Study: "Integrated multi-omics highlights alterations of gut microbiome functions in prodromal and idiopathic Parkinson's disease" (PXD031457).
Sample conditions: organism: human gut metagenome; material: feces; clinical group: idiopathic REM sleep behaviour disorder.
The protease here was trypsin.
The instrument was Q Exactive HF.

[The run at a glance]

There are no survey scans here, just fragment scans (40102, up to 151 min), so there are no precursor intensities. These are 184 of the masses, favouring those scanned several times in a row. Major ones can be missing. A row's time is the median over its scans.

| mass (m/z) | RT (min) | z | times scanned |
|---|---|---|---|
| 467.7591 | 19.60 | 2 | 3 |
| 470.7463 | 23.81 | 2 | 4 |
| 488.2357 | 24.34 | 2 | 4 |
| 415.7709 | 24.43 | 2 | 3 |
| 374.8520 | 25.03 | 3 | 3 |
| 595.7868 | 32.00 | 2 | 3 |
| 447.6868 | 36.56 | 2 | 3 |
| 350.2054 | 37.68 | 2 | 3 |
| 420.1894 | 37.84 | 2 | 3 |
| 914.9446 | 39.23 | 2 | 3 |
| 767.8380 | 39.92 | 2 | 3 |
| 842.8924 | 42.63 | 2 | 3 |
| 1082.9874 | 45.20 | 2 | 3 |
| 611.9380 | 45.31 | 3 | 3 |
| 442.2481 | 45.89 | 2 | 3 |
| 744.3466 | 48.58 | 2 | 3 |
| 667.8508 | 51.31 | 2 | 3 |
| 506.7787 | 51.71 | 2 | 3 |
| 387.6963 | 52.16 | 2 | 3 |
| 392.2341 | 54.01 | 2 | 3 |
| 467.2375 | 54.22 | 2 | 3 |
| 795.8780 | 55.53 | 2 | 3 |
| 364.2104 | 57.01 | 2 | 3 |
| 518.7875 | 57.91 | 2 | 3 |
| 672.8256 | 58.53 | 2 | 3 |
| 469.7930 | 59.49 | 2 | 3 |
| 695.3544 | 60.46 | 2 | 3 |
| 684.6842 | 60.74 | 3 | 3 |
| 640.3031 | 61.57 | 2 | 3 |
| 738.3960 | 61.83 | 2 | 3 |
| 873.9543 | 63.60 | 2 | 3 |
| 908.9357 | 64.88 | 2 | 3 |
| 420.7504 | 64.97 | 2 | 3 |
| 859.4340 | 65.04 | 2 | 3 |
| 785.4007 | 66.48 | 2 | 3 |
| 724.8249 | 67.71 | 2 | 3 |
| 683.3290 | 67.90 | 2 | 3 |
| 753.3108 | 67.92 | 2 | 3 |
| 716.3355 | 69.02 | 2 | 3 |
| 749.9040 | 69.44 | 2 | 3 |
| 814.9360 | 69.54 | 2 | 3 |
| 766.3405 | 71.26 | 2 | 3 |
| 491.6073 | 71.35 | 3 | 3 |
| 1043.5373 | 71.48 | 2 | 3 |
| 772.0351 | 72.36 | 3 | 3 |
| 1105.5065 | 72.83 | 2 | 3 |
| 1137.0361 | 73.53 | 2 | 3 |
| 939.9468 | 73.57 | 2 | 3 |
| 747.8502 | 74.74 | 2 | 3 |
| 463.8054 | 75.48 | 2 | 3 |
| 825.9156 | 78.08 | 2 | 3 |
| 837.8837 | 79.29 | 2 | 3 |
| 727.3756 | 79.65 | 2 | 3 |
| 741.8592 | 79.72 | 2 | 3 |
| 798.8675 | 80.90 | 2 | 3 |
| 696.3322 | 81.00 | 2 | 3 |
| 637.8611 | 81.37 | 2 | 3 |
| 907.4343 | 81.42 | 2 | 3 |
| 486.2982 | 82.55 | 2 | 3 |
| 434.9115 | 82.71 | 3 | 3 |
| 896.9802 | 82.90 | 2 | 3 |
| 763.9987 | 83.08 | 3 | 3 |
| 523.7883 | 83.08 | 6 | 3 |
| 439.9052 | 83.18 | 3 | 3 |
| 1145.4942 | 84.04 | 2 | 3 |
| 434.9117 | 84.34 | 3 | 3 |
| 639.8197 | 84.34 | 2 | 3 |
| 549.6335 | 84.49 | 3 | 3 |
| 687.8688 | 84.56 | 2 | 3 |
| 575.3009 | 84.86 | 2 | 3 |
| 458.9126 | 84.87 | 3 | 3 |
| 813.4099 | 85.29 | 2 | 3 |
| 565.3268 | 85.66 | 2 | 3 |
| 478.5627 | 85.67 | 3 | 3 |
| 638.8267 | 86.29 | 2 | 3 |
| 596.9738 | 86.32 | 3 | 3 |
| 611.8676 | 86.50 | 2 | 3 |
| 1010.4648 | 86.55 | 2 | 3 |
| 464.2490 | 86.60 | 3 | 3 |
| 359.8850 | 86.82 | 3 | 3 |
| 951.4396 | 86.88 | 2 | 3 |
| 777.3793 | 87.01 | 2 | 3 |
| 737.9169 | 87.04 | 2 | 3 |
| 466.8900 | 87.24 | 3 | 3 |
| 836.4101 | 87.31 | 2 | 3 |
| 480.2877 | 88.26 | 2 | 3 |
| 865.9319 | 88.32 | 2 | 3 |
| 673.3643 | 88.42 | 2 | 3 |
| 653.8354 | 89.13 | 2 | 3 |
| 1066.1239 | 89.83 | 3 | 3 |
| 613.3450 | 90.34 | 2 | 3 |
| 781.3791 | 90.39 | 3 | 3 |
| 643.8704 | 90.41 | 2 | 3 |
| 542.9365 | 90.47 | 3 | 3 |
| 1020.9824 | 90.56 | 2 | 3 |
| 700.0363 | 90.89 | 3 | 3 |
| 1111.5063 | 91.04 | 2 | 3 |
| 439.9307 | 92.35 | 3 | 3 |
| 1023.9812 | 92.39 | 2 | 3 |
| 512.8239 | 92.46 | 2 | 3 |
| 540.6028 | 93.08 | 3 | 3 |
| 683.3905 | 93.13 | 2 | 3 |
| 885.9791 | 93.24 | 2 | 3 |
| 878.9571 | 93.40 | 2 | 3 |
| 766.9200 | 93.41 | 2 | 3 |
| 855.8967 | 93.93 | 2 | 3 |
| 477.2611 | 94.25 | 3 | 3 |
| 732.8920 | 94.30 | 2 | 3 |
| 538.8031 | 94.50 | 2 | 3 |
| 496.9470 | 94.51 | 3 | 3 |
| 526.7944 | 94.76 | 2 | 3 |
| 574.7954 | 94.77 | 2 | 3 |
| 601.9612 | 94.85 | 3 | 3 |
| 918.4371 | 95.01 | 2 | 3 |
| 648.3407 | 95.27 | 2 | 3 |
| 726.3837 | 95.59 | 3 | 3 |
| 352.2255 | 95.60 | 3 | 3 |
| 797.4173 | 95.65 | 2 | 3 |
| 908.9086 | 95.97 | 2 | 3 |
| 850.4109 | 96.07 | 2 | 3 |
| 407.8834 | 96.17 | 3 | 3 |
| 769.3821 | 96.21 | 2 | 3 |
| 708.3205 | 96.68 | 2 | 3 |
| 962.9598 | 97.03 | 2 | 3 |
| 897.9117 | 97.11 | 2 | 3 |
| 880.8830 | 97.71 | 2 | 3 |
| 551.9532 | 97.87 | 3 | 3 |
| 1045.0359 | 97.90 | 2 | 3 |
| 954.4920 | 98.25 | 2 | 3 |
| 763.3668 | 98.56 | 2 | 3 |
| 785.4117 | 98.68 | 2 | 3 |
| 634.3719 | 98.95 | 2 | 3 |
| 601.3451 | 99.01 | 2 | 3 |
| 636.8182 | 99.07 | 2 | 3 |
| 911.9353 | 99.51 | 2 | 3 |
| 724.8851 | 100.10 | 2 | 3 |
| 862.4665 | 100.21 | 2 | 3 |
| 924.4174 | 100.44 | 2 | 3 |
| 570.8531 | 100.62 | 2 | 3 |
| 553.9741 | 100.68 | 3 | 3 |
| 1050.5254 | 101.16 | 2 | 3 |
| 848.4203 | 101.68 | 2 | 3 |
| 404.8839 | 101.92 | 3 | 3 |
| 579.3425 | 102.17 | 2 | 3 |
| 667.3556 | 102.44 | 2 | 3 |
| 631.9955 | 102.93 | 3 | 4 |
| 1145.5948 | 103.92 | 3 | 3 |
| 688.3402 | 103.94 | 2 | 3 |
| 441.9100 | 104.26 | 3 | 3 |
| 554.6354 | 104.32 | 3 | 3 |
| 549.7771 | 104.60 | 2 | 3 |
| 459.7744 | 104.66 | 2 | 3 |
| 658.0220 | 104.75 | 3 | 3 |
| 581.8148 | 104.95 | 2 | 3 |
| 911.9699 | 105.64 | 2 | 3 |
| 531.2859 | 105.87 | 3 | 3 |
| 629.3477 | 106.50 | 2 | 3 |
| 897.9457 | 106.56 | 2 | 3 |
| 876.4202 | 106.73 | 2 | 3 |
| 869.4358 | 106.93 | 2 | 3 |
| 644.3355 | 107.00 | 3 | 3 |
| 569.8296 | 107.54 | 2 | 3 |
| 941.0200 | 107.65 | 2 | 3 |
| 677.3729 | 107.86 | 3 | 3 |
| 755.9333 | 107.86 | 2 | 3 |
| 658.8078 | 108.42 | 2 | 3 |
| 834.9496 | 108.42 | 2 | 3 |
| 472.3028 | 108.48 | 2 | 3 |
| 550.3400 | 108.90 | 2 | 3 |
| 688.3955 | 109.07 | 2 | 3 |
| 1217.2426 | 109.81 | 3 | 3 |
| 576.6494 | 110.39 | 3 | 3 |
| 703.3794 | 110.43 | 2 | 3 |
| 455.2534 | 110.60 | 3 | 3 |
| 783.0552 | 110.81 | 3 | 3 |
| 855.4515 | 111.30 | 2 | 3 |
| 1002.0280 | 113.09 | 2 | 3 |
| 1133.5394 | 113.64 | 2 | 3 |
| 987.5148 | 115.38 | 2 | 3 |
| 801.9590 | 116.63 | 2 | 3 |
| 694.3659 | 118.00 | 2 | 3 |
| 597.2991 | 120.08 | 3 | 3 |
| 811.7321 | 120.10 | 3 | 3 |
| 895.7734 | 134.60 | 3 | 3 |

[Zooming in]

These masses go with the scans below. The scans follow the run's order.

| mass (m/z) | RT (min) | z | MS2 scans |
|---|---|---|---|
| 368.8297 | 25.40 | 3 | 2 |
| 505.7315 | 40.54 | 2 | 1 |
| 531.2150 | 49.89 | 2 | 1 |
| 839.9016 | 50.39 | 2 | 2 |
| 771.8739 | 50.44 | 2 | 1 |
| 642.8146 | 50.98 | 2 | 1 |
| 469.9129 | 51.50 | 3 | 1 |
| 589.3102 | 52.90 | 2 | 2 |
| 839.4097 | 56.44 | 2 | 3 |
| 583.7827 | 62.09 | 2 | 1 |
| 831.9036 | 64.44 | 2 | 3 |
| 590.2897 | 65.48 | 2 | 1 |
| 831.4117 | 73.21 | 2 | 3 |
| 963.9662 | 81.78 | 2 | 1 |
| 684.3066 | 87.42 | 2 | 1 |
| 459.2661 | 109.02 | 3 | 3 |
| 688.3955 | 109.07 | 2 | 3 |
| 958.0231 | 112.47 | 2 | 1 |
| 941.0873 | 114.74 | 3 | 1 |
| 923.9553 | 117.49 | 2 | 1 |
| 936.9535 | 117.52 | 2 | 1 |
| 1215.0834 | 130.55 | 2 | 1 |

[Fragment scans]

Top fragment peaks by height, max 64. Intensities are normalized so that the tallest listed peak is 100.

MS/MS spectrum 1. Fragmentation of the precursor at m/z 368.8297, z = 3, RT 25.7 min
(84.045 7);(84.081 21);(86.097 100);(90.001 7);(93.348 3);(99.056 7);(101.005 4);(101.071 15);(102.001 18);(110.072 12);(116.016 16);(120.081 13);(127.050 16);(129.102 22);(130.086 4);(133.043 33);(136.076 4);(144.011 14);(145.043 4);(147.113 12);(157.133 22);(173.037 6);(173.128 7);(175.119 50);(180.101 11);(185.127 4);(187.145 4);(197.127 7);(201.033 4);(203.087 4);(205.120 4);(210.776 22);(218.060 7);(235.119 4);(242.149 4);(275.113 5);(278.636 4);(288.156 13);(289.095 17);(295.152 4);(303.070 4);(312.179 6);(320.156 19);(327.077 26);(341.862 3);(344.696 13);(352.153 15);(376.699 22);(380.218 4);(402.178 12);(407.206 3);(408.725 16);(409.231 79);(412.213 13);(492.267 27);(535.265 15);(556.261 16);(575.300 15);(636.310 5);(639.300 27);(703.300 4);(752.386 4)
Top hit: C[Carbamidomethyl]GALM[Oxidation]M[Oxidation]PHR
Match confidence: secure, 99%
Ion assignments:
  86.097 Imm-L/I
  110.072 Imm-H
  133.043 a1
  157.133 int(AL-CO)
  175.119 y1
  185.127 int(AL)
  205.120 y3++
  218.060 b2
  235.119 int(PH)
  242.149 int(GAL)
  278.636 y4++
  289.095 b3
  295.152 y2-NH3
  312.179 y2
  320.156 y5-CH4SO++
  352.153 y5++
  402.178 b4
  409.231 y3
  492.267 y4-CH4SO
  556.261 y4
  639.300 y5-CH4SO
  703.300 y5
  752.386 y6-CH4SO

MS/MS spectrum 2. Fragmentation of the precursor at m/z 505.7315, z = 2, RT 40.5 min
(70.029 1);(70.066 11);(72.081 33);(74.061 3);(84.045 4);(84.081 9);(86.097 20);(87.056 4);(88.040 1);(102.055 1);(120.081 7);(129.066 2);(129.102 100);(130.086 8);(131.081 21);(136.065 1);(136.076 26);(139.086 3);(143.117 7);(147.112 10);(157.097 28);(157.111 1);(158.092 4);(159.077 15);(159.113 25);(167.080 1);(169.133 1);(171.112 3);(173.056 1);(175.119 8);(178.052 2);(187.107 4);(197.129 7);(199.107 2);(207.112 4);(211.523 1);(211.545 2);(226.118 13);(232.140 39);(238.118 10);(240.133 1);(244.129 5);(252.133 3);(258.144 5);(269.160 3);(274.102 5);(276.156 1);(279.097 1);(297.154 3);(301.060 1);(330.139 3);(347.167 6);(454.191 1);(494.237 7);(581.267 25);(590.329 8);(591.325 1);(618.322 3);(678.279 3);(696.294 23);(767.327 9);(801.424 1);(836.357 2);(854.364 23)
Top hit: GVSAN[Deamidated]SFDGR
Match confidence: secure, 99%
Ion assignments:
  72.081 Imm-V
  88.040 Imm-D
  120.081 Imm-F
  129.102 a2
  131.081 int(SA-CO)
  139.086 b2-H2O
  157.097 b2
  158.092 y1-NH3
  159.077 int(SA)
  159.113 int(VS-CO)
  173.056 int(DG)
  175.119 y1
  187.107 int(VS)
  226.118 b3-H2O
  232.140 y2
  240.133 int(VSA-H2O)
  244.129 b3
  258.144 int(VSA)
  274.102 int(SAN[Deamidated])
  297.154 b4-H2O
  330.139 y3-NH3
  347.167 y3
  494.237 y4
  581.267 y5
  678.279 y6-H2O
  696.294 y6
  767.327 y7
  854.364 y8

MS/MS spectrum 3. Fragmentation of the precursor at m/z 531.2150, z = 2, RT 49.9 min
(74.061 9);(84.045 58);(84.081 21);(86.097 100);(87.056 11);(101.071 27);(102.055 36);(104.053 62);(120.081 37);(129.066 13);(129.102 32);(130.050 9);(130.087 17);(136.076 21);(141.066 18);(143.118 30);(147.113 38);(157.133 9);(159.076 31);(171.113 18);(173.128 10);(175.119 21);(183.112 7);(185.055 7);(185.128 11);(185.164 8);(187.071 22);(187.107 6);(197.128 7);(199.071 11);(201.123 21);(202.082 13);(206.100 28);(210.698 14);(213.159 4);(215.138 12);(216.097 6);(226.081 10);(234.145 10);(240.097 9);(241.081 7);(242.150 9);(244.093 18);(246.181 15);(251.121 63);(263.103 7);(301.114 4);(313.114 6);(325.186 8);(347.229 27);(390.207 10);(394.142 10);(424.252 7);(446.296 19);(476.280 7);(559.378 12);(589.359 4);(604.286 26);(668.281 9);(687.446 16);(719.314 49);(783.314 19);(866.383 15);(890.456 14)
Top hit: MFDMM[Oxidation]SQR
Match confidence: favoured, 65%
Lower-ranked matches: MFDM[Oxidation]MSQR, outside chance, 35%
Ion assignments for the first candidate:
  84.045 Imm-Q-NH3
  101.071 Imm-Q
  104.053 Imm-M
  120.081 Imm-F
  175.119 y1
  251.121 a2
  390.207 y3
  394.142 b3
  604.286 y5-CH4SO
  668.281 y5
  719.314 y6-CH4SO
  783.314 y6
  866.383 y7-CH4SO

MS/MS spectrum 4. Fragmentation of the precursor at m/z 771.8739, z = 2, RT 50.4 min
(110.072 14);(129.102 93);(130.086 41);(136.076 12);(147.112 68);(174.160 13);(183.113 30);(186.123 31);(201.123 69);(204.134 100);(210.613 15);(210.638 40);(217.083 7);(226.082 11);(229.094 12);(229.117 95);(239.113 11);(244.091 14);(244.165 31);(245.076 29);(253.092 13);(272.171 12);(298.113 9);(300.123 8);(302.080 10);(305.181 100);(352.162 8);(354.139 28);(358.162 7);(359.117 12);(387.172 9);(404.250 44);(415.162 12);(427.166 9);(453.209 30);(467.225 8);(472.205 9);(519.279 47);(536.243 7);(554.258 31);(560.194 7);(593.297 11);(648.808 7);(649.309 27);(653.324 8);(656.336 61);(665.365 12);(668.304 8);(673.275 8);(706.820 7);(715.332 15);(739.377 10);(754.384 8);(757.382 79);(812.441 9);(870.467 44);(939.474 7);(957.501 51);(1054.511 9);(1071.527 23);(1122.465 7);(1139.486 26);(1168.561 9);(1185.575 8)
Top hit: LDENNSITHDVTGK
Match confidence: secure, 99%
Ion assignments:
  110.072 Imm-H
  129.102 y1-H2O
  130.086 y1-NH3
  147.112 y1
  186.123 y2-H2O
  201.123 a2
  204.134 y2
  217.083 int(DE-CO)
  226.082 int(EN-H2O)
  229.094 int(NN)
  229.117 b2
  239.113 int(TH)
  244.091 int(EN)
  245.076 int(DE)
  253.092 int(HD)
  305.181 y3
  352.162 int(HDV)
  354.139 int(THD)
  358.162 b3
  359.117 int(DEN)
  404.250 y4
  453.209 int(THDV)
  467.225 int(ITHD)
  472.205 b4
  519.279 y5
  593.297 y11++
  648.808 y12-H2O++
  649.309 y12-NH3++
  656.336 y6
  673.275 b6
  706.820 y13-NH3++
  715.332 y13++
  739.377 y7-H2O
  757.382 y7
  870.467 y8
  939.474 y9-H2O
  957.501 y9
  1054.511 y10-NH3
  1071.527 y10
  1122.465 b10-NH3
  1139.486 b10
  1168.561 y11-NH3
  1185.575 y11

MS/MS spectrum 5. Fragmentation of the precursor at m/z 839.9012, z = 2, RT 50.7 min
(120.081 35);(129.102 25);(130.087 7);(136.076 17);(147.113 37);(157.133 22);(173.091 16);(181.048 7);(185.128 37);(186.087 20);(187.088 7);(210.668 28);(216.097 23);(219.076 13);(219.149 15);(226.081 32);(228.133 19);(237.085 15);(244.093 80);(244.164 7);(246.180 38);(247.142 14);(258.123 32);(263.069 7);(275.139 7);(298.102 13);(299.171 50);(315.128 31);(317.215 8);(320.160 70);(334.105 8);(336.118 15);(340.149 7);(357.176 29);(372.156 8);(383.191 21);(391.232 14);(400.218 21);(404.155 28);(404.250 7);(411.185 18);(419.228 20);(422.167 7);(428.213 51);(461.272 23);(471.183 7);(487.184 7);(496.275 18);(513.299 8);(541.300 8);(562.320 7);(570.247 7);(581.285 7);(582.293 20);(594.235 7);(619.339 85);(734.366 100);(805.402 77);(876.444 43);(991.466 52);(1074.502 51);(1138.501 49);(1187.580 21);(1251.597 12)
Top hit: LANEIM[Oxidation]DAAN[Deamidated]GTGSAVK
Match confidence: secure, 99%
Ion assignments:
  129.102 y1-H2O
  130.087 y1-NH3
  147.113 y1
  157.133 a2
  185.128 b2
  186.087 int(AN)
  216.097 int(GTG)
  226.081 int(NE-H2O)
  244.093 int(NE)
  246.180 y2
  263.069 int(M[Oxidation]D)
  299.171 b3
  315.128 int(ANE)
  317.215 y3
  334.105 int(M[Oxidation]DA)
  357.176 int(NEI)
  400.218 a4
  404.250 y4
  411.185 b4-NH3
  428.213 b4
  461.272 y5
  513.299 a5
  541.300 b5
  562.320 y6
  619.339 y7
  734.366 y8
  805.402 y9
  876.444 y10
  991.466 y11
  1074.502 y12-CH4SO
  1138.501 y12
  1251.597 y13

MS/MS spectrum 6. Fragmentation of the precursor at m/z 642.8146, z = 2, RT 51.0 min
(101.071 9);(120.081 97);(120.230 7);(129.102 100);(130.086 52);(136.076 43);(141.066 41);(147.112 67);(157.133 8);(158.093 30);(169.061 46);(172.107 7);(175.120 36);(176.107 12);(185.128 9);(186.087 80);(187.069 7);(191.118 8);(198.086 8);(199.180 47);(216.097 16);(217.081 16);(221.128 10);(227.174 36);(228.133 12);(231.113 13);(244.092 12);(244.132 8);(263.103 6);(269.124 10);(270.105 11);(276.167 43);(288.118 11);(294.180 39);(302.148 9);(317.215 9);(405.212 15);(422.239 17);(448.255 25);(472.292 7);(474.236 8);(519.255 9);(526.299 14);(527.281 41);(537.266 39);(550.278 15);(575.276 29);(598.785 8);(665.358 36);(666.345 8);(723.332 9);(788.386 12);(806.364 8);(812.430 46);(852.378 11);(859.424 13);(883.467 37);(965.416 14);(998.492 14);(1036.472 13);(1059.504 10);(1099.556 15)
Top hit: ANTDAFKDQFK
Match confidence: secure, 99%
Ion assignments:
  101.071 Imm-Q
  120.081 Imm-F
  129.102 y1-H2O
  130.086 y1-NH3
  147.112 y1
  158.093 a2
  169.061 b2-NH3
  186.087 b2
  187.069 int(DA)
  198.086 int(NT-H2O)
  216.097 int(NT)
  217.081 int(TD)
  244.092 int(DQ)
  269.124 b3-H2O
  270.105 b3-NH3
  288.118 int(TDA)
  294.180 y2
  405.212 y3-NH3
  422.239 y3
  519.255 y4-H2O
  537.266 y4
  550.278 y9++
  598.785 y10-NH3++
  665.358 y5
  812.430 y6
  883.467 y7
  998.492 y8

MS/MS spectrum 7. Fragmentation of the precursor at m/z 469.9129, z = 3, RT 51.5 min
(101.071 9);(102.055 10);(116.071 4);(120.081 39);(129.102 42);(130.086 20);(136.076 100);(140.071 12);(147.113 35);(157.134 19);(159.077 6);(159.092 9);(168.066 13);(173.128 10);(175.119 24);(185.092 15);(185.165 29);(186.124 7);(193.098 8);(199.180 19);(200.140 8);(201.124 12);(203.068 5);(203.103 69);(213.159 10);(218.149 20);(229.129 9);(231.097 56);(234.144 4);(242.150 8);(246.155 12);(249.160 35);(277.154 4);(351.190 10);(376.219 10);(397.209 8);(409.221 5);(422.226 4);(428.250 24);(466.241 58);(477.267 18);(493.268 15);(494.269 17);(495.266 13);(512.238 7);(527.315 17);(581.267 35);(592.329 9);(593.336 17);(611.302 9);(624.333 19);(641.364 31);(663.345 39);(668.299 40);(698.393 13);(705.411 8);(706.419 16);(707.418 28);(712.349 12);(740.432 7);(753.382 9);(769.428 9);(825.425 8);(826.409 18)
Top hit: KGEIVNVSDGYAR
Match confidence: secure, 99%
Ion assignments:
  102.055 Imm-E
  136.076 Imm-Y
  175.119 y1
  186.124 b2
  229.129 y2-NH3
  246.155 y2
  409.221 y3
  428.250 b4
  466.241 y4
  527.315 b5
  581.267 y5
  624.333 b6-NH3
  641.364 b6
  668.299 y6
  740.432 b7

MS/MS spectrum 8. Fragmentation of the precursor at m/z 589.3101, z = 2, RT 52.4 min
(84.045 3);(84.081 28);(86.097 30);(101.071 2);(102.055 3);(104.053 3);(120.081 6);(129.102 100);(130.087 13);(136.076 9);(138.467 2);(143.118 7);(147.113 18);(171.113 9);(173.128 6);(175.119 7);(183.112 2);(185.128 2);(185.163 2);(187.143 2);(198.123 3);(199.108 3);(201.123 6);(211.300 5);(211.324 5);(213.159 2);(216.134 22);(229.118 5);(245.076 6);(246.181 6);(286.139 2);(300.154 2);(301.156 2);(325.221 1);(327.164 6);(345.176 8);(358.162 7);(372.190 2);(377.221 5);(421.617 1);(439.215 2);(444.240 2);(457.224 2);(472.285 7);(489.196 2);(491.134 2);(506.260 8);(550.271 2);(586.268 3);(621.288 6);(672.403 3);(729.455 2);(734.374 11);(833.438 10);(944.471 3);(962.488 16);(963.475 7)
Top hit: SKEVLDEMVK
Match confidence: secure, 99%
Ion assignments:
  84.045 Imm-E-H2O
  84.081 Imm-K-NH3
  86.097 Imm-L/I
  102.055 Imm-E
  104.053 Imm-M
  129.102 y1-H2O
  130.087 y1-NH3
  147.113 y1
  198.123 b2-H2O
  199.108 b2-NH3
  216.134 b2
  246.181 y2
  327.164 b3-H2O
  345.176 b3
  358.162 int(LDE)
  377.221 y3
  444.240 b4
  506.260 y4
  621.288 y5
  734.374 y6
  833.438 y7
  944.471 y8-H2O
  962.488 y8

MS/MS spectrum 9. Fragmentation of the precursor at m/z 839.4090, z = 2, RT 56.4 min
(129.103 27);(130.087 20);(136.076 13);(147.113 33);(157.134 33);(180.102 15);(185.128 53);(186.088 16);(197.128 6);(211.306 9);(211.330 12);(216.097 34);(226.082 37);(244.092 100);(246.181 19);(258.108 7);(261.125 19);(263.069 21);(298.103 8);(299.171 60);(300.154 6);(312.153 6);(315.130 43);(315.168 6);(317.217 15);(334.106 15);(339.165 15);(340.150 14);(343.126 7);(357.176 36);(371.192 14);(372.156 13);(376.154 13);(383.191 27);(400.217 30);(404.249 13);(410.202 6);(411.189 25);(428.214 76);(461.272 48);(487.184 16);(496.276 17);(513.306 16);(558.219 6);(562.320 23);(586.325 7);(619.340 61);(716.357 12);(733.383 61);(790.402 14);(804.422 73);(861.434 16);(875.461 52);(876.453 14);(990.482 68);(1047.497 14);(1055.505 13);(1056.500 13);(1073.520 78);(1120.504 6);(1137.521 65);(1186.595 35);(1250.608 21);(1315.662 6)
Relative to scan 5, the neutral mass is about 0.98 Da lighter. Recurring here: that scan's b4, y1, y2, y3, y4, y5, y6 and y7. Moved by the same mass: that scan's y8 to 733.383, y9 to 804.422, y10 to 875.461, y11 to 990.482, y12 to 1137.521.
Top hit: LANEIM[Oxidation]DAANGTGSAVK
Match confidence: secure, 99%
Ion assignments:
  129.103 y1-H2O
  130.087 y1-NH3
  147.113 y1
  157.134 a2
  185.128 b2
  186.088 int(AN)
  216.097 int(GTG)
  226.082 int(NE-H2O)
  244.092 int(NE)
  246.181 y2
  258.108 int(DAA)
  261.125 int(IM[Oxidation])
  263.069 int(M[Oxidation]D)
  299.171 b3
  315.130 int(ANE)
  315.168 int(GSAV)
  317.217 y3
  334.106 int(M[Oxidation]DA)
  339.165 int(NEI-H2O)
  357.176 int(NEI)
  376.154 int(IM[Oxidation]D)
  400.217 a4
  404.249 y4
  410.202 b4-H2O
  411.189 b4-NH3
  428.214 b4
  461.272 y5
  562.320 y6
  619.340 y7
  716.357 y8-NH3
  733.383 y8
  804.422 y9
  875.461 y10
  990.482 y11
  1073.520 y12-CH4SO
  1137.521 y12
  1250.608 y13

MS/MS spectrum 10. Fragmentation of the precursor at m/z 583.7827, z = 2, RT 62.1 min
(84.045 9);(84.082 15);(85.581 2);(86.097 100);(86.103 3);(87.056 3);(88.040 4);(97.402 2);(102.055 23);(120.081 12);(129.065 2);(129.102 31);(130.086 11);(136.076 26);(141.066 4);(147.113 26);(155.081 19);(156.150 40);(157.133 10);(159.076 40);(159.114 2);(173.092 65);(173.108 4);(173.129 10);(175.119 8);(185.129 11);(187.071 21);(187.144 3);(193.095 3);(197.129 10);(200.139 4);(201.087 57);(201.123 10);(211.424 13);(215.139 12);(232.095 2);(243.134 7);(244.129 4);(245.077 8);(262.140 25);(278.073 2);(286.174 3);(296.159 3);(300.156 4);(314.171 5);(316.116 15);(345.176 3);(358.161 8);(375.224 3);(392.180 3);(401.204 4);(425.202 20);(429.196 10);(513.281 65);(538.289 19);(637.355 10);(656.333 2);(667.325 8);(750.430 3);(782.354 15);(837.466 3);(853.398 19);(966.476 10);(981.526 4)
Top hit: AELADELYDK
Match confidence: secure, 99%
Ion assignments:
  84.045 Imm-E-H2O
  84.082 Imm-K-NH3
  86.097 Imm-L/I
  88.040 Imm-D
  102.055 Imm-E
  129.102 y1-H2O
  130.086 y1-NH3
  136.076 Imm-Y
  147.113 y1
  157.133 int(LA-CO)
  159.076 int(AD-CO)
  173.092 a2
  185.129 int(LA)
  187.071 int(AD)
  201.087 b2
  215.139 int(EL-CO)
  243.134 int(EL)
  244.129 y2-H2O
  245.077 int(DE)
  262.140 y2
  286.174 a3
  296.159 b3-H2O
  300.156 int(LAD)
  314.171 b3
  316.116 int(ADE)
  358.161 int(DEL)
  392.180 int(LYD)
  425.202 y3
  429.196 int(ELAD)
  538.289 y4
  667.325 y5
  782.354 y6
  853.398 y7
  966.476 y8

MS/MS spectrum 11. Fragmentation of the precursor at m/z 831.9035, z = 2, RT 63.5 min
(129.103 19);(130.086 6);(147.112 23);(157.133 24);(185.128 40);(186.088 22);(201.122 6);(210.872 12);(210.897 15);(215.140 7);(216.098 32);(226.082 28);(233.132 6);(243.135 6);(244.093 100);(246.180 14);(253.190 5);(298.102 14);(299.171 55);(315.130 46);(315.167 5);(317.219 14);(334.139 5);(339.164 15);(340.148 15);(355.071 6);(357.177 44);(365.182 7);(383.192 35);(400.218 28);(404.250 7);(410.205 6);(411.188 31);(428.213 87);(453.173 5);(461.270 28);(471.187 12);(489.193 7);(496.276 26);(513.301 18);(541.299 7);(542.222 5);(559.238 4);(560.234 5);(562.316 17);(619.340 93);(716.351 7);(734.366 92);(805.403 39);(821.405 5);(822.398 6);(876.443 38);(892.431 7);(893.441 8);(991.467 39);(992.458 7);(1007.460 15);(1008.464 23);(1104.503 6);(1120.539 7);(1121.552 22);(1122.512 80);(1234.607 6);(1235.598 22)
Relative to scan 5, the neutral mass is about 16.00 Da lighter. Recurring here: scan 5's y4, y5, y6, y7, y8, y9, y10 and y11. Moved by the same mass: that scan's y12 to 1122.512, y13 to 1235.598.
Top hit: LANEIMDAAN[Deamidated]GTGSAVK
Match confidence: secure, 99%
Ion assignments:
  129.103 y1-H2O
  130.086 y1-NH3
  147.112 y1
  157.133 a2
  185.128 b2
  186.088 int(AN)
  215.140 int(EI-CO)
  216.098 int(GTG)
  226.082 int(NE-H2O)
  243.135 int(EI)
  244.093 int(NE)
  246.180 y2
  299.171 b3
  315.130 int(ANE)
  315.167 int(GSAV)
  317.219 y3
  339.164 int(NEI-H2O)
  357.177 int(NEI)
  400.218 a4
  404.250 y4
  410.205 b4-H2O
  411.188 b4-NH3
  428.213 b4
  461.270 y5
  513.301 a5
  541.299 b5
  562.316 y6
  619.340 y7
  716.351 y8-H2O
  734.366 y8
  805.403 y9
  876.443 y10
  991.467 y11
  1104.503 y12-H2O
  1122.512 y12
  1235.598 y13

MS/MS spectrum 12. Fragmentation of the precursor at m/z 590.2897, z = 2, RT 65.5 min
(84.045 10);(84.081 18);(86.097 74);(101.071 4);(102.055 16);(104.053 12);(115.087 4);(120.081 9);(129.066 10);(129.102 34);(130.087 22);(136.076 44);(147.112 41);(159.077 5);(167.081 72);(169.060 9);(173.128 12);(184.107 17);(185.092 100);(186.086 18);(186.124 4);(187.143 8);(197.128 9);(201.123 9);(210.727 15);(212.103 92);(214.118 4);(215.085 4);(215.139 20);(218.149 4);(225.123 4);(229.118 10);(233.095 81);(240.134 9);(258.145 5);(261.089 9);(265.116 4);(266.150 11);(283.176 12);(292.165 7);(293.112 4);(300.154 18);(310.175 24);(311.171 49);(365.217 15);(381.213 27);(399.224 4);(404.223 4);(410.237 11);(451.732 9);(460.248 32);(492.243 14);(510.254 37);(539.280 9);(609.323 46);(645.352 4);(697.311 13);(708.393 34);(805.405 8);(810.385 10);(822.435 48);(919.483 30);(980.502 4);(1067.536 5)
Top hit: EMPNVVEAYK
Match confidence: secure, 99%
Ion assignments:
  84.045 Imm-E-H2O
  84.081 Imm-K-NH3
  102.055 a1
  104.053 Imm-M
  129.102 y1-H2O
  130.087 y1-NH3
  136.076 Imm-Y
  147.112 y1
  184.107 int(PN-CO)
  186.124 int(NV-CO)
  212.103 int(PN)
  214.118 int(NV)
  229.118 int(VE)
  233.095 a2
  261.089 b2
  292.165 y2-H2O
  300.154 int(VEA)
  310.175 y2
  311.171 int(PNV)
  381.213 y3
  399.224 int(VVEA)
  410.237 int(PNVV)
  451.732 y8-NH3++
  460.248 y8++
  492.243 y4-H2O
  510.254 y4
  539.280 int(PNVVE)
  609.323 y5
  708.393 y6
  805.405 y7-NH3
  822.435 y7
  919.483 y8
Apparently also in the isolation window: ISGLIYEETR (2+), giving b2 201.123, b3 258.145, y5 697.311, y8 980.502, y9 1067.536

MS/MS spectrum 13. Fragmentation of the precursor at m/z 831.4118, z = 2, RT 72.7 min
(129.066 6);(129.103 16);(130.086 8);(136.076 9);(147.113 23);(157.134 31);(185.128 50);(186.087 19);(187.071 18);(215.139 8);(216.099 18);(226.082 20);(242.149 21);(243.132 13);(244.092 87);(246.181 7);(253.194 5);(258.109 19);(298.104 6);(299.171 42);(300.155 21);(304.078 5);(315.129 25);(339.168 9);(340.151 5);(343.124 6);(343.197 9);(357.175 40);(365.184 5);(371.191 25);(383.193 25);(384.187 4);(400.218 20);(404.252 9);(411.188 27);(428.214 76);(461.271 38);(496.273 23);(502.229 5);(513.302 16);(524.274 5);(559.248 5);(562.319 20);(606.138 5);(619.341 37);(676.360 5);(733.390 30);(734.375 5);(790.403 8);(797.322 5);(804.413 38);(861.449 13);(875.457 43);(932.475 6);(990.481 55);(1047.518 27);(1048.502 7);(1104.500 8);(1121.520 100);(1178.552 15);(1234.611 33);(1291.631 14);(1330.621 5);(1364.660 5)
Compared with scan 11, the neutral mass is about 0.98 Da lighter. Recurring here: that scan's b3, b4, y1, y2, y4, y5, y6 and y7. Moved by the same mass: scan 11's y8 to 733.390, y9 to 804.413, y10 to 875.457, y11 to 990.481, y12 to 1121.520.
Top hit: LANEIMDAANGTGSAVK
Match confidence: secure, 99%
Ion assignments:
  129.103 y1-H2O
  130.086 y1-NH3
  147.113 y1
  157.134 a2
  185.128 b2
  186.087 int(AN)
  187.071 int(DA)
  215.139 int(EI-CO)
  216.099 int(GTG)
  226.082 int(NE-H2O)
  243.132 int(EI)
  244.092 int(NE)
  246.181 y2
  258.109 int(DAA)
  299.171 b3
  315.129 int(ANE)
  339.168 int(NEI-H2O)
  357.175 int(NEI)
  400.218 a4
  404.252 y4
  411.188 b4-NH3
  428.214 b4
  461.271 y5
  524.274 b5-NH3
  562.319 y6
  619.341 y7
  733.390 y8
  804.413 y9
  875.457 y10
  990.481 y11
  1104.500 y12-NH3
  1121.520 y12
  1234.611 y13

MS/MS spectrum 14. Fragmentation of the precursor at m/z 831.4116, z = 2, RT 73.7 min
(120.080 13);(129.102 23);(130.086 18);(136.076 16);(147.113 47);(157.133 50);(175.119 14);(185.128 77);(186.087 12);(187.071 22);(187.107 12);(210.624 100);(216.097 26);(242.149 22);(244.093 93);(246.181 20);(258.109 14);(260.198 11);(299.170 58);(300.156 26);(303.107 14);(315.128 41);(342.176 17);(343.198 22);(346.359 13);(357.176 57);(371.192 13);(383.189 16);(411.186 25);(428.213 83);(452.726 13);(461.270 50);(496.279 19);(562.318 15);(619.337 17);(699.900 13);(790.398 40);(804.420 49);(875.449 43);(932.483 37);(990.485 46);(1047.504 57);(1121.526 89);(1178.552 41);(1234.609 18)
Same precursor as scan 13. Recurring here: that scan's y5, y6, y7, y9, y10, y11, y12 and y13.
Top hit: LANEIMDAANGTGSAVK
Match confidence: secure, 99%
Ion assignments:
  129.102 y1-H2O
  130.086 y1-NH3
  147.113 y1
  157.133 a2
  185.128 b2
  186.087 int(AN)
  187.071 int(DA)
  216.097 int(GTG)
  244.093 int(NE)
  246.181 y2
  258.109 int(DAA)
  299.170 b3
  315.128 int(ANE)
  357.176 int(NEI)
  411.186 b4-NH3
  428.213 b4
  461.270 y5
  562.318 y6
  619.337 y7
  804.420 y9
  875.449 y10
  990.485 y11
  1121.526 y12
  1234.609 y13

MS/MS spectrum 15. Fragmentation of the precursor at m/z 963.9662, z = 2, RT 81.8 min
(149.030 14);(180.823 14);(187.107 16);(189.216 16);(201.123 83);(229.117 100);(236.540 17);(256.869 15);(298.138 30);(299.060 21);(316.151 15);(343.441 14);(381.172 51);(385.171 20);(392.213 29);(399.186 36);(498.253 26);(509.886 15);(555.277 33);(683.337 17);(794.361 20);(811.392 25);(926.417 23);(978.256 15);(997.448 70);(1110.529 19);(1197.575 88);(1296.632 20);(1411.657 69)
Top hit: DLSTVDVSIADQQYTGSK
Match confidence: secure, 99%
Ion assignments:
  187.107 int(VS)
  201.123 a2
  229.117 b2
  298.138 b3-H2O
  316.151 b3
  392.213 y4
  399.186 b4-H2O
  498.253 b5-H2O
  555.277 y5
  683.337 y6
  794.361 y7-NH3
  811.392 y7
  926.417 y8
  997.448 y9
  1110.529 y10
  1197.575 y11
  1296.632 y12
  1411.657 y13

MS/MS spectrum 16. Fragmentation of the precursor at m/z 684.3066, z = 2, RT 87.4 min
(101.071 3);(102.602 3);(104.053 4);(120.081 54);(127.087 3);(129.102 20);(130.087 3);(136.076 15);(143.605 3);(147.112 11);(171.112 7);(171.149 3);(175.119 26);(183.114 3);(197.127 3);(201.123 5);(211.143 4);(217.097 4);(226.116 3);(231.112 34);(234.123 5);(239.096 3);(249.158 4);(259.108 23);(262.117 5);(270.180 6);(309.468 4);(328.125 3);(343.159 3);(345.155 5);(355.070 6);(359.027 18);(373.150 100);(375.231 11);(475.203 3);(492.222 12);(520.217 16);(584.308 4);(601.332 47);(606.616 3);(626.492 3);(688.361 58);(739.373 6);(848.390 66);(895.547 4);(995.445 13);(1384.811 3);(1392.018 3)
Top hit: [Gln->pyro-Glu]-QFNFC[Carbamidomethyl]SPETVR
Match confidence: secure, 99%
Ion assignments:
  101.071 Imm-Q
  120.081 Imm-F
  175.119 y1
  183.114 int(TV-H2O)
  201.123 int(TV)
  231.112 a2
  234.123 int(FN-CO)
  259.108 b2
  262.117 int(FN)
  345.155 a3
  373.150 b3
  375.231 y3
  492.222 a4
  520.217 b4
  584.308 y5-NH3
  601.332 y5
  688.361 y6
  848.390 y7
  995.445 y8

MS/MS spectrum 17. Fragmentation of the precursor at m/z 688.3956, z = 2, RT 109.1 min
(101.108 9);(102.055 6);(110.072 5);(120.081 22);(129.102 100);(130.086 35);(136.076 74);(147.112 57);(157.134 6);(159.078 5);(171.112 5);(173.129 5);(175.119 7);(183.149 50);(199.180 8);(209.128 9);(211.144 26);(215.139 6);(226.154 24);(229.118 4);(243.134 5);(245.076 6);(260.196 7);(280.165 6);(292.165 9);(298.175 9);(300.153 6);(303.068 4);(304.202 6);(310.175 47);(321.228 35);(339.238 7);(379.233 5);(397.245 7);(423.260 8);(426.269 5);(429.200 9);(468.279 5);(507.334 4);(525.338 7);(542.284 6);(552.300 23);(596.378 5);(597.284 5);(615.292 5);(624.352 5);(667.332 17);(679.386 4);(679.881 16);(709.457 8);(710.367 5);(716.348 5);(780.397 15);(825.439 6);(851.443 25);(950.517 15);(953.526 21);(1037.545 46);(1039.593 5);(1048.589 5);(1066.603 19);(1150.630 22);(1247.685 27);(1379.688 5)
Top hit: KPLSVAIDELYK
Match confidence: secure, 99%
Ion assignments:
  101.108 a1
  102.055 Imm-E
  129.102 y1-H2O
  130.086 y1-NH3
  136.076 Imm-Y
  147.112 y1
  171.112 int(VA)
  183.149 int(PL-CO)
  209.128 b2-NH3
  211.144 int(PL)
  215.139 int(EL-CO)
  226.154 b2
  229.118 int(ID)
  243.134 int(EL)
  245.076 int(DE)
  280.165 int(PLS-H2O)
  292.165 y2-H2O
  298.175 int(PLS)
  300.153 int(AID)
  310.175 y2
  321.228 b3-H2O
  339.238 b3
  397.245 int(PLSV)
  423.260 y3
  426.269 b4
  429.200 int(AIDE)
  468.279 int(PLSVA)
  525.338 b5
  552.300 y4
  596.378 b6
  624.352 y11++
  667.332 y5
  679.386 precursor-H2O++
  679.881 precursor-NH3++
  709.457 b7
  851.443 y7
  950.517 y8
  953.526 b9
  1037.545 y9
  1066.603 b10
  1150.630 y10
  1247.685 y11

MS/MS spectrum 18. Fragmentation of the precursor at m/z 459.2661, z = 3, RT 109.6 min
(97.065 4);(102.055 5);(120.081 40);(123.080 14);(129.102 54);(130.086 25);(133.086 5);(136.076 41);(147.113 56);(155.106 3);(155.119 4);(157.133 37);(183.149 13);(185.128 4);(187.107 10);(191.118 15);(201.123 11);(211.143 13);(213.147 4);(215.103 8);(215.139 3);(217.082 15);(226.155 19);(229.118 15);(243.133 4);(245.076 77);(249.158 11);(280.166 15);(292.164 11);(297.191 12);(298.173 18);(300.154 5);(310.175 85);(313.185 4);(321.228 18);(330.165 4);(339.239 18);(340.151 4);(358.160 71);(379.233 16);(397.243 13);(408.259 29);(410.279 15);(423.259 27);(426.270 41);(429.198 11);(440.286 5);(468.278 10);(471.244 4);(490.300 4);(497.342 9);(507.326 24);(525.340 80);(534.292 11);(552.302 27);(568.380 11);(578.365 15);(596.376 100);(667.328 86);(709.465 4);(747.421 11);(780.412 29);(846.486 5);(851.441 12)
The same neutral mass as scan 17, at another charge and at about the same time. Shared peaks include that scan's b6, b7, y1, y2, y3, y4, y5 and y7.
Top hit: KPLSVAIDELYK
Match confidence: secure, 99%
Ion assignments:
  102.055 Imm-E
  129.102 y1-H2O
  130.086 y1-NH3
  136.076 Imm-Y
  147.113 y1
  157.133 int(AI-CO)
  183.149 int(PL-CO)
  185.128 int(AI)
  187.107 int(SV)
  201.123 int(LS)
  211.143 int(PL)
  215.139 int(EL-CO)
  217.082 int(DE-CO)
  226.155 b2
  229.118 int(ID)
  243.133 int(EL)
  245.076 int(DE)
  280.166 int(PLS-H2O)
  292.164 y2-H2O
  298.173 int(PLS)
  300.154 int(AID)
  310.175 y2
  321.228 b3-H2O
  339.239 b3
  340.151 int(IDE-H2O)
  358.160 int(IDE)
  397.243 int(PLSV)
  408.259 b4-H2O
  423.259 y3
  426.270 b4
  429.198 int(AIDE)
  468.278 int(PLSVA)
  471.244 int(IDEL)
  497.342 a5
  507.326 b5-H2O
  525.340 b5
  534.292 y4-H2O
  552.302 y4
  568.380 a6
  578.365 b6-H2O
  596.376 b6
  667.328 y5
  709.465 b7
  780.412 y6
  851.441 y7

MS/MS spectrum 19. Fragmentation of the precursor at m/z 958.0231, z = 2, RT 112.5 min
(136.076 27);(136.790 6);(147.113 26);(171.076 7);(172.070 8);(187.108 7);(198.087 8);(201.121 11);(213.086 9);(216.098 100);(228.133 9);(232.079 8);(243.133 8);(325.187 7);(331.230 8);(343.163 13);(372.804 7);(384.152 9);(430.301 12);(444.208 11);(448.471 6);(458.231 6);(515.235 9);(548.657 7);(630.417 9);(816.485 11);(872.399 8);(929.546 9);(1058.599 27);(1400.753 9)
Top hit: TNIDATQLELADTVVAIK
Match confidence: probable, 90%
Ion assignments:
  147.113 y1
  198.087 b2-H2O
  201.121 int(TV)
  216.098 b2
  228.133 int(NI)
  243.133 int(LE)
  331.230 y3
  343.163 int(NID)
  430.301 y4
  444.208 b4
  630.417 y6
  816.485 y8
  1058.599 y10

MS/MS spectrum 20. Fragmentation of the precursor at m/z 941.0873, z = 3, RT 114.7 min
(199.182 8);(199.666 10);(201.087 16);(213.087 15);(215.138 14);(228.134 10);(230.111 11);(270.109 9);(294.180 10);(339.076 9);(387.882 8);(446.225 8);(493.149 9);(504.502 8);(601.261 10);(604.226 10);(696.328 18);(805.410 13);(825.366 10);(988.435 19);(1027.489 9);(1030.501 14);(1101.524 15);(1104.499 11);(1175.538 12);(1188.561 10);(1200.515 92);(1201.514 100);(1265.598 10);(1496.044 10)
Top hit: ITPEFDDDFIAENLPDYESAEAYR as its M+1 isotope
Match confidence: uncertain, 50%
Lower-ranked matches: ITPEFDDDFIAEN[Deamidated]LPDYESAEAYR, outside chance, 5%
Ion assignments for the first candidate:
  215.138 b2
  294.180 b3-H2O
  604.226 int(PEFDD)
  696.328 y6
  825.366 y7
  988.435 y8
  1175.538 b10-H2O
  1200.515 y10
  1201.514 y10 isotope

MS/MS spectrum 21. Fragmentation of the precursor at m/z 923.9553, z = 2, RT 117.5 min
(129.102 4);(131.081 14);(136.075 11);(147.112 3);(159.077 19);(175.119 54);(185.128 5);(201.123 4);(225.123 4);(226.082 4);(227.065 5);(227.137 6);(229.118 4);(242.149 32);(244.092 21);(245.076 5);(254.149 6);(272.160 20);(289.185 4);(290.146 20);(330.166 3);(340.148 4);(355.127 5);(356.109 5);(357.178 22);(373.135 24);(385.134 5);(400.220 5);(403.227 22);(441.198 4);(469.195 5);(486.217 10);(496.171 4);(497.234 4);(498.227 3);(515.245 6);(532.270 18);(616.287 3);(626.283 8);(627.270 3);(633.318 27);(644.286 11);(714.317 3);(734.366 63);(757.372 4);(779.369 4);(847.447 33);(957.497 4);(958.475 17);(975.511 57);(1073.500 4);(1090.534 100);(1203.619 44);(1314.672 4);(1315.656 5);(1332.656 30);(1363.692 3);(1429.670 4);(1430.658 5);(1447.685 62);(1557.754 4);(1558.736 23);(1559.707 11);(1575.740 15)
Top hit: SAIQDEIS[Formyl]QLTTEIDR
Match confidence: probable, 90%
Ion assignments:
  131.081 a2
  159.077 b2
  175.119 y1
  185.128 int(AI)
  201.123 int(IS[Formyl]-CO)
  227.065 int(DE-H2O)
  229.118 int(IS[Formyl])
  242.149 int(IQ)
  244.092 int(QD)
  245.076 int(DE)
  254.149 b3-H2O
  272.160 b3
  290.146 y2
  355.127 int(QDE-H2O)
  357.178 int(IQD)
  373.135 int(QDE)
  400.220 b4
  403.227 y3
  486.217 int(IQDE)
  497.234 b5-H2O
  498.227 b5-NH3
  515.245 b5
  532.270 y4
  616.287 y5-NH3
  626.283 b6-H2O
  627.270 b6-NH3
  633.318 y5
  644.286 b6
  734.366 y6
  757.372 b7
  779.369 y13-H2O++
  847.447 y7
  957.497 y8-H2O
  958.475 y8-NH3
  975.511 y8
  1073.500 y9-NH3
  1090.534 y9
  1203.619 y10
  1314.672 y11-H2O
  1315.656 b12
  1332.656 y11
  1429.670 y12-H2O
  1430.658 y12-NH3
  1447.685 y12
  1557.754 b14
  1558.736 y13-NH3
  1575.740 y13

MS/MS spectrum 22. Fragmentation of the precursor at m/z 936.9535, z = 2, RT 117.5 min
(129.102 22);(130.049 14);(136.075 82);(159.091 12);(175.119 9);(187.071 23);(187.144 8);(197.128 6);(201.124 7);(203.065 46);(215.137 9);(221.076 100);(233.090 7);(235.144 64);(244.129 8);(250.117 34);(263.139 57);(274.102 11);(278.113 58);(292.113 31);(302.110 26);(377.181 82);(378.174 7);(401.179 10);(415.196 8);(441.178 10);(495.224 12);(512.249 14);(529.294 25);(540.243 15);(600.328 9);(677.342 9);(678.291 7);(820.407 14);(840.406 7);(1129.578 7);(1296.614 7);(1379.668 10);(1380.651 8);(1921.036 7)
Top hit: VYNYVDWIKDTIAAN[Deamidated]S
Match confidence: probable, 90%
Ion assignments:
  136.075 Imm-Y
  159.091 Imm-W
  187.071 int(AN[Deamidated])
  187.144 int(TI-CO)
  197.128 int(TI-H2O)
  203.065 y2-H2O
  215.137 int(TI)
  221.076 y2
  235.144 a2
  244.129 int(KD)
  250.117 int(YN-CO)
  263.139 b2
  274.102 y3-H2O
  278.113 int(YN)
  292.113 y3
  302.110 int(DW)
  377.181 b3
  401.179 int(VDW)
  415.196 int(DWI)
  441.178 int(YNY)
  512.249 a4
  540.243 b4
  820.407 y8
  1296.614 b10
  1379.668 b11-H2O
  1380.651 b11-NH3

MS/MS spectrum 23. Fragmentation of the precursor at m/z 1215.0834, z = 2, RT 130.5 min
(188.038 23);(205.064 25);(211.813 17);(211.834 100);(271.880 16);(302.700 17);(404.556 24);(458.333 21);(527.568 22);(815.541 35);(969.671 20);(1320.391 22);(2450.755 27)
Top hit: GM[Oxidation]AQGMDTEDLWFDPLFLVVK as its M+1 isotope
Match confidence: uncertain, 55%
Ion assignments:
  205.064 b2
  458.333 y4
  815.541 y7

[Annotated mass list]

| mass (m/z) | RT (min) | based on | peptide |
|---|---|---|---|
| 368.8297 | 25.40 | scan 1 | C[Carbamidomethyl]GALM[Oxidation]M[Oxidation]PHR |
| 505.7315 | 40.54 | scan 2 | GVSAN[Deamidated]SFDGR |
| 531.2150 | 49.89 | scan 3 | MFDMM[Oxidation]SQR (site uncertain) |
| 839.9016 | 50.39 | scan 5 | LANEIM[Oxidation]DAAN[Deamidated]GTGSAVK |
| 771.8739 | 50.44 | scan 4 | LDENNSITHDVTGK |
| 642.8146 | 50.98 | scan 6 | ANTDAFKDQFK |
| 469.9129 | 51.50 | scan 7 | KGEIVNVSDGYAR |
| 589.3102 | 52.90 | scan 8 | SKEVLDEMVK |
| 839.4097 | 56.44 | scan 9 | LANEIM[Oxidation]DAANGTGSAVK |
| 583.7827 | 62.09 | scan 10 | AELADELYDK |
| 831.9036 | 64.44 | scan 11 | LANEIMDAAN[Deamidated]GTGSAVK |
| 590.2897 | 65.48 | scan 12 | EMPNVVEAYK |
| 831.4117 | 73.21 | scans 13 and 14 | LANEIMDAANGTGSAVK |
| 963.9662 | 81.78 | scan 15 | DLSTVDVSIADQQYTGSK |
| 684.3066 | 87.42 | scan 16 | [Gln->pyro-Glu]-QFNFC[Carbamidomethyl]SPETVR |
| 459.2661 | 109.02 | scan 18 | KPLSVAIDELYK |
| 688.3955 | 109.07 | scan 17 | KPLSVAIDELYK |
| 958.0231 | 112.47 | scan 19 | TNIDATQLELADTVVAIK |
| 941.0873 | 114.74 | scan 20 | ITPEFDDDFIAENLPDYESAEAYR as its M+1 isotope (uncertain) |
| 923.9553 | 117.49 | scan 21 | SAIQDEIS[Formyl]QLTTEIDR |
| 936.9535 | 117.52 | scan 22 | VYNYVDWIKDTIAAN[Deamidated]S |
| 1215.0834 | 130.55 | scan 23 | GM[Oxidation]AQGMDTEDLWFDPLFLVVK as its M+1 isotope (uncertain) |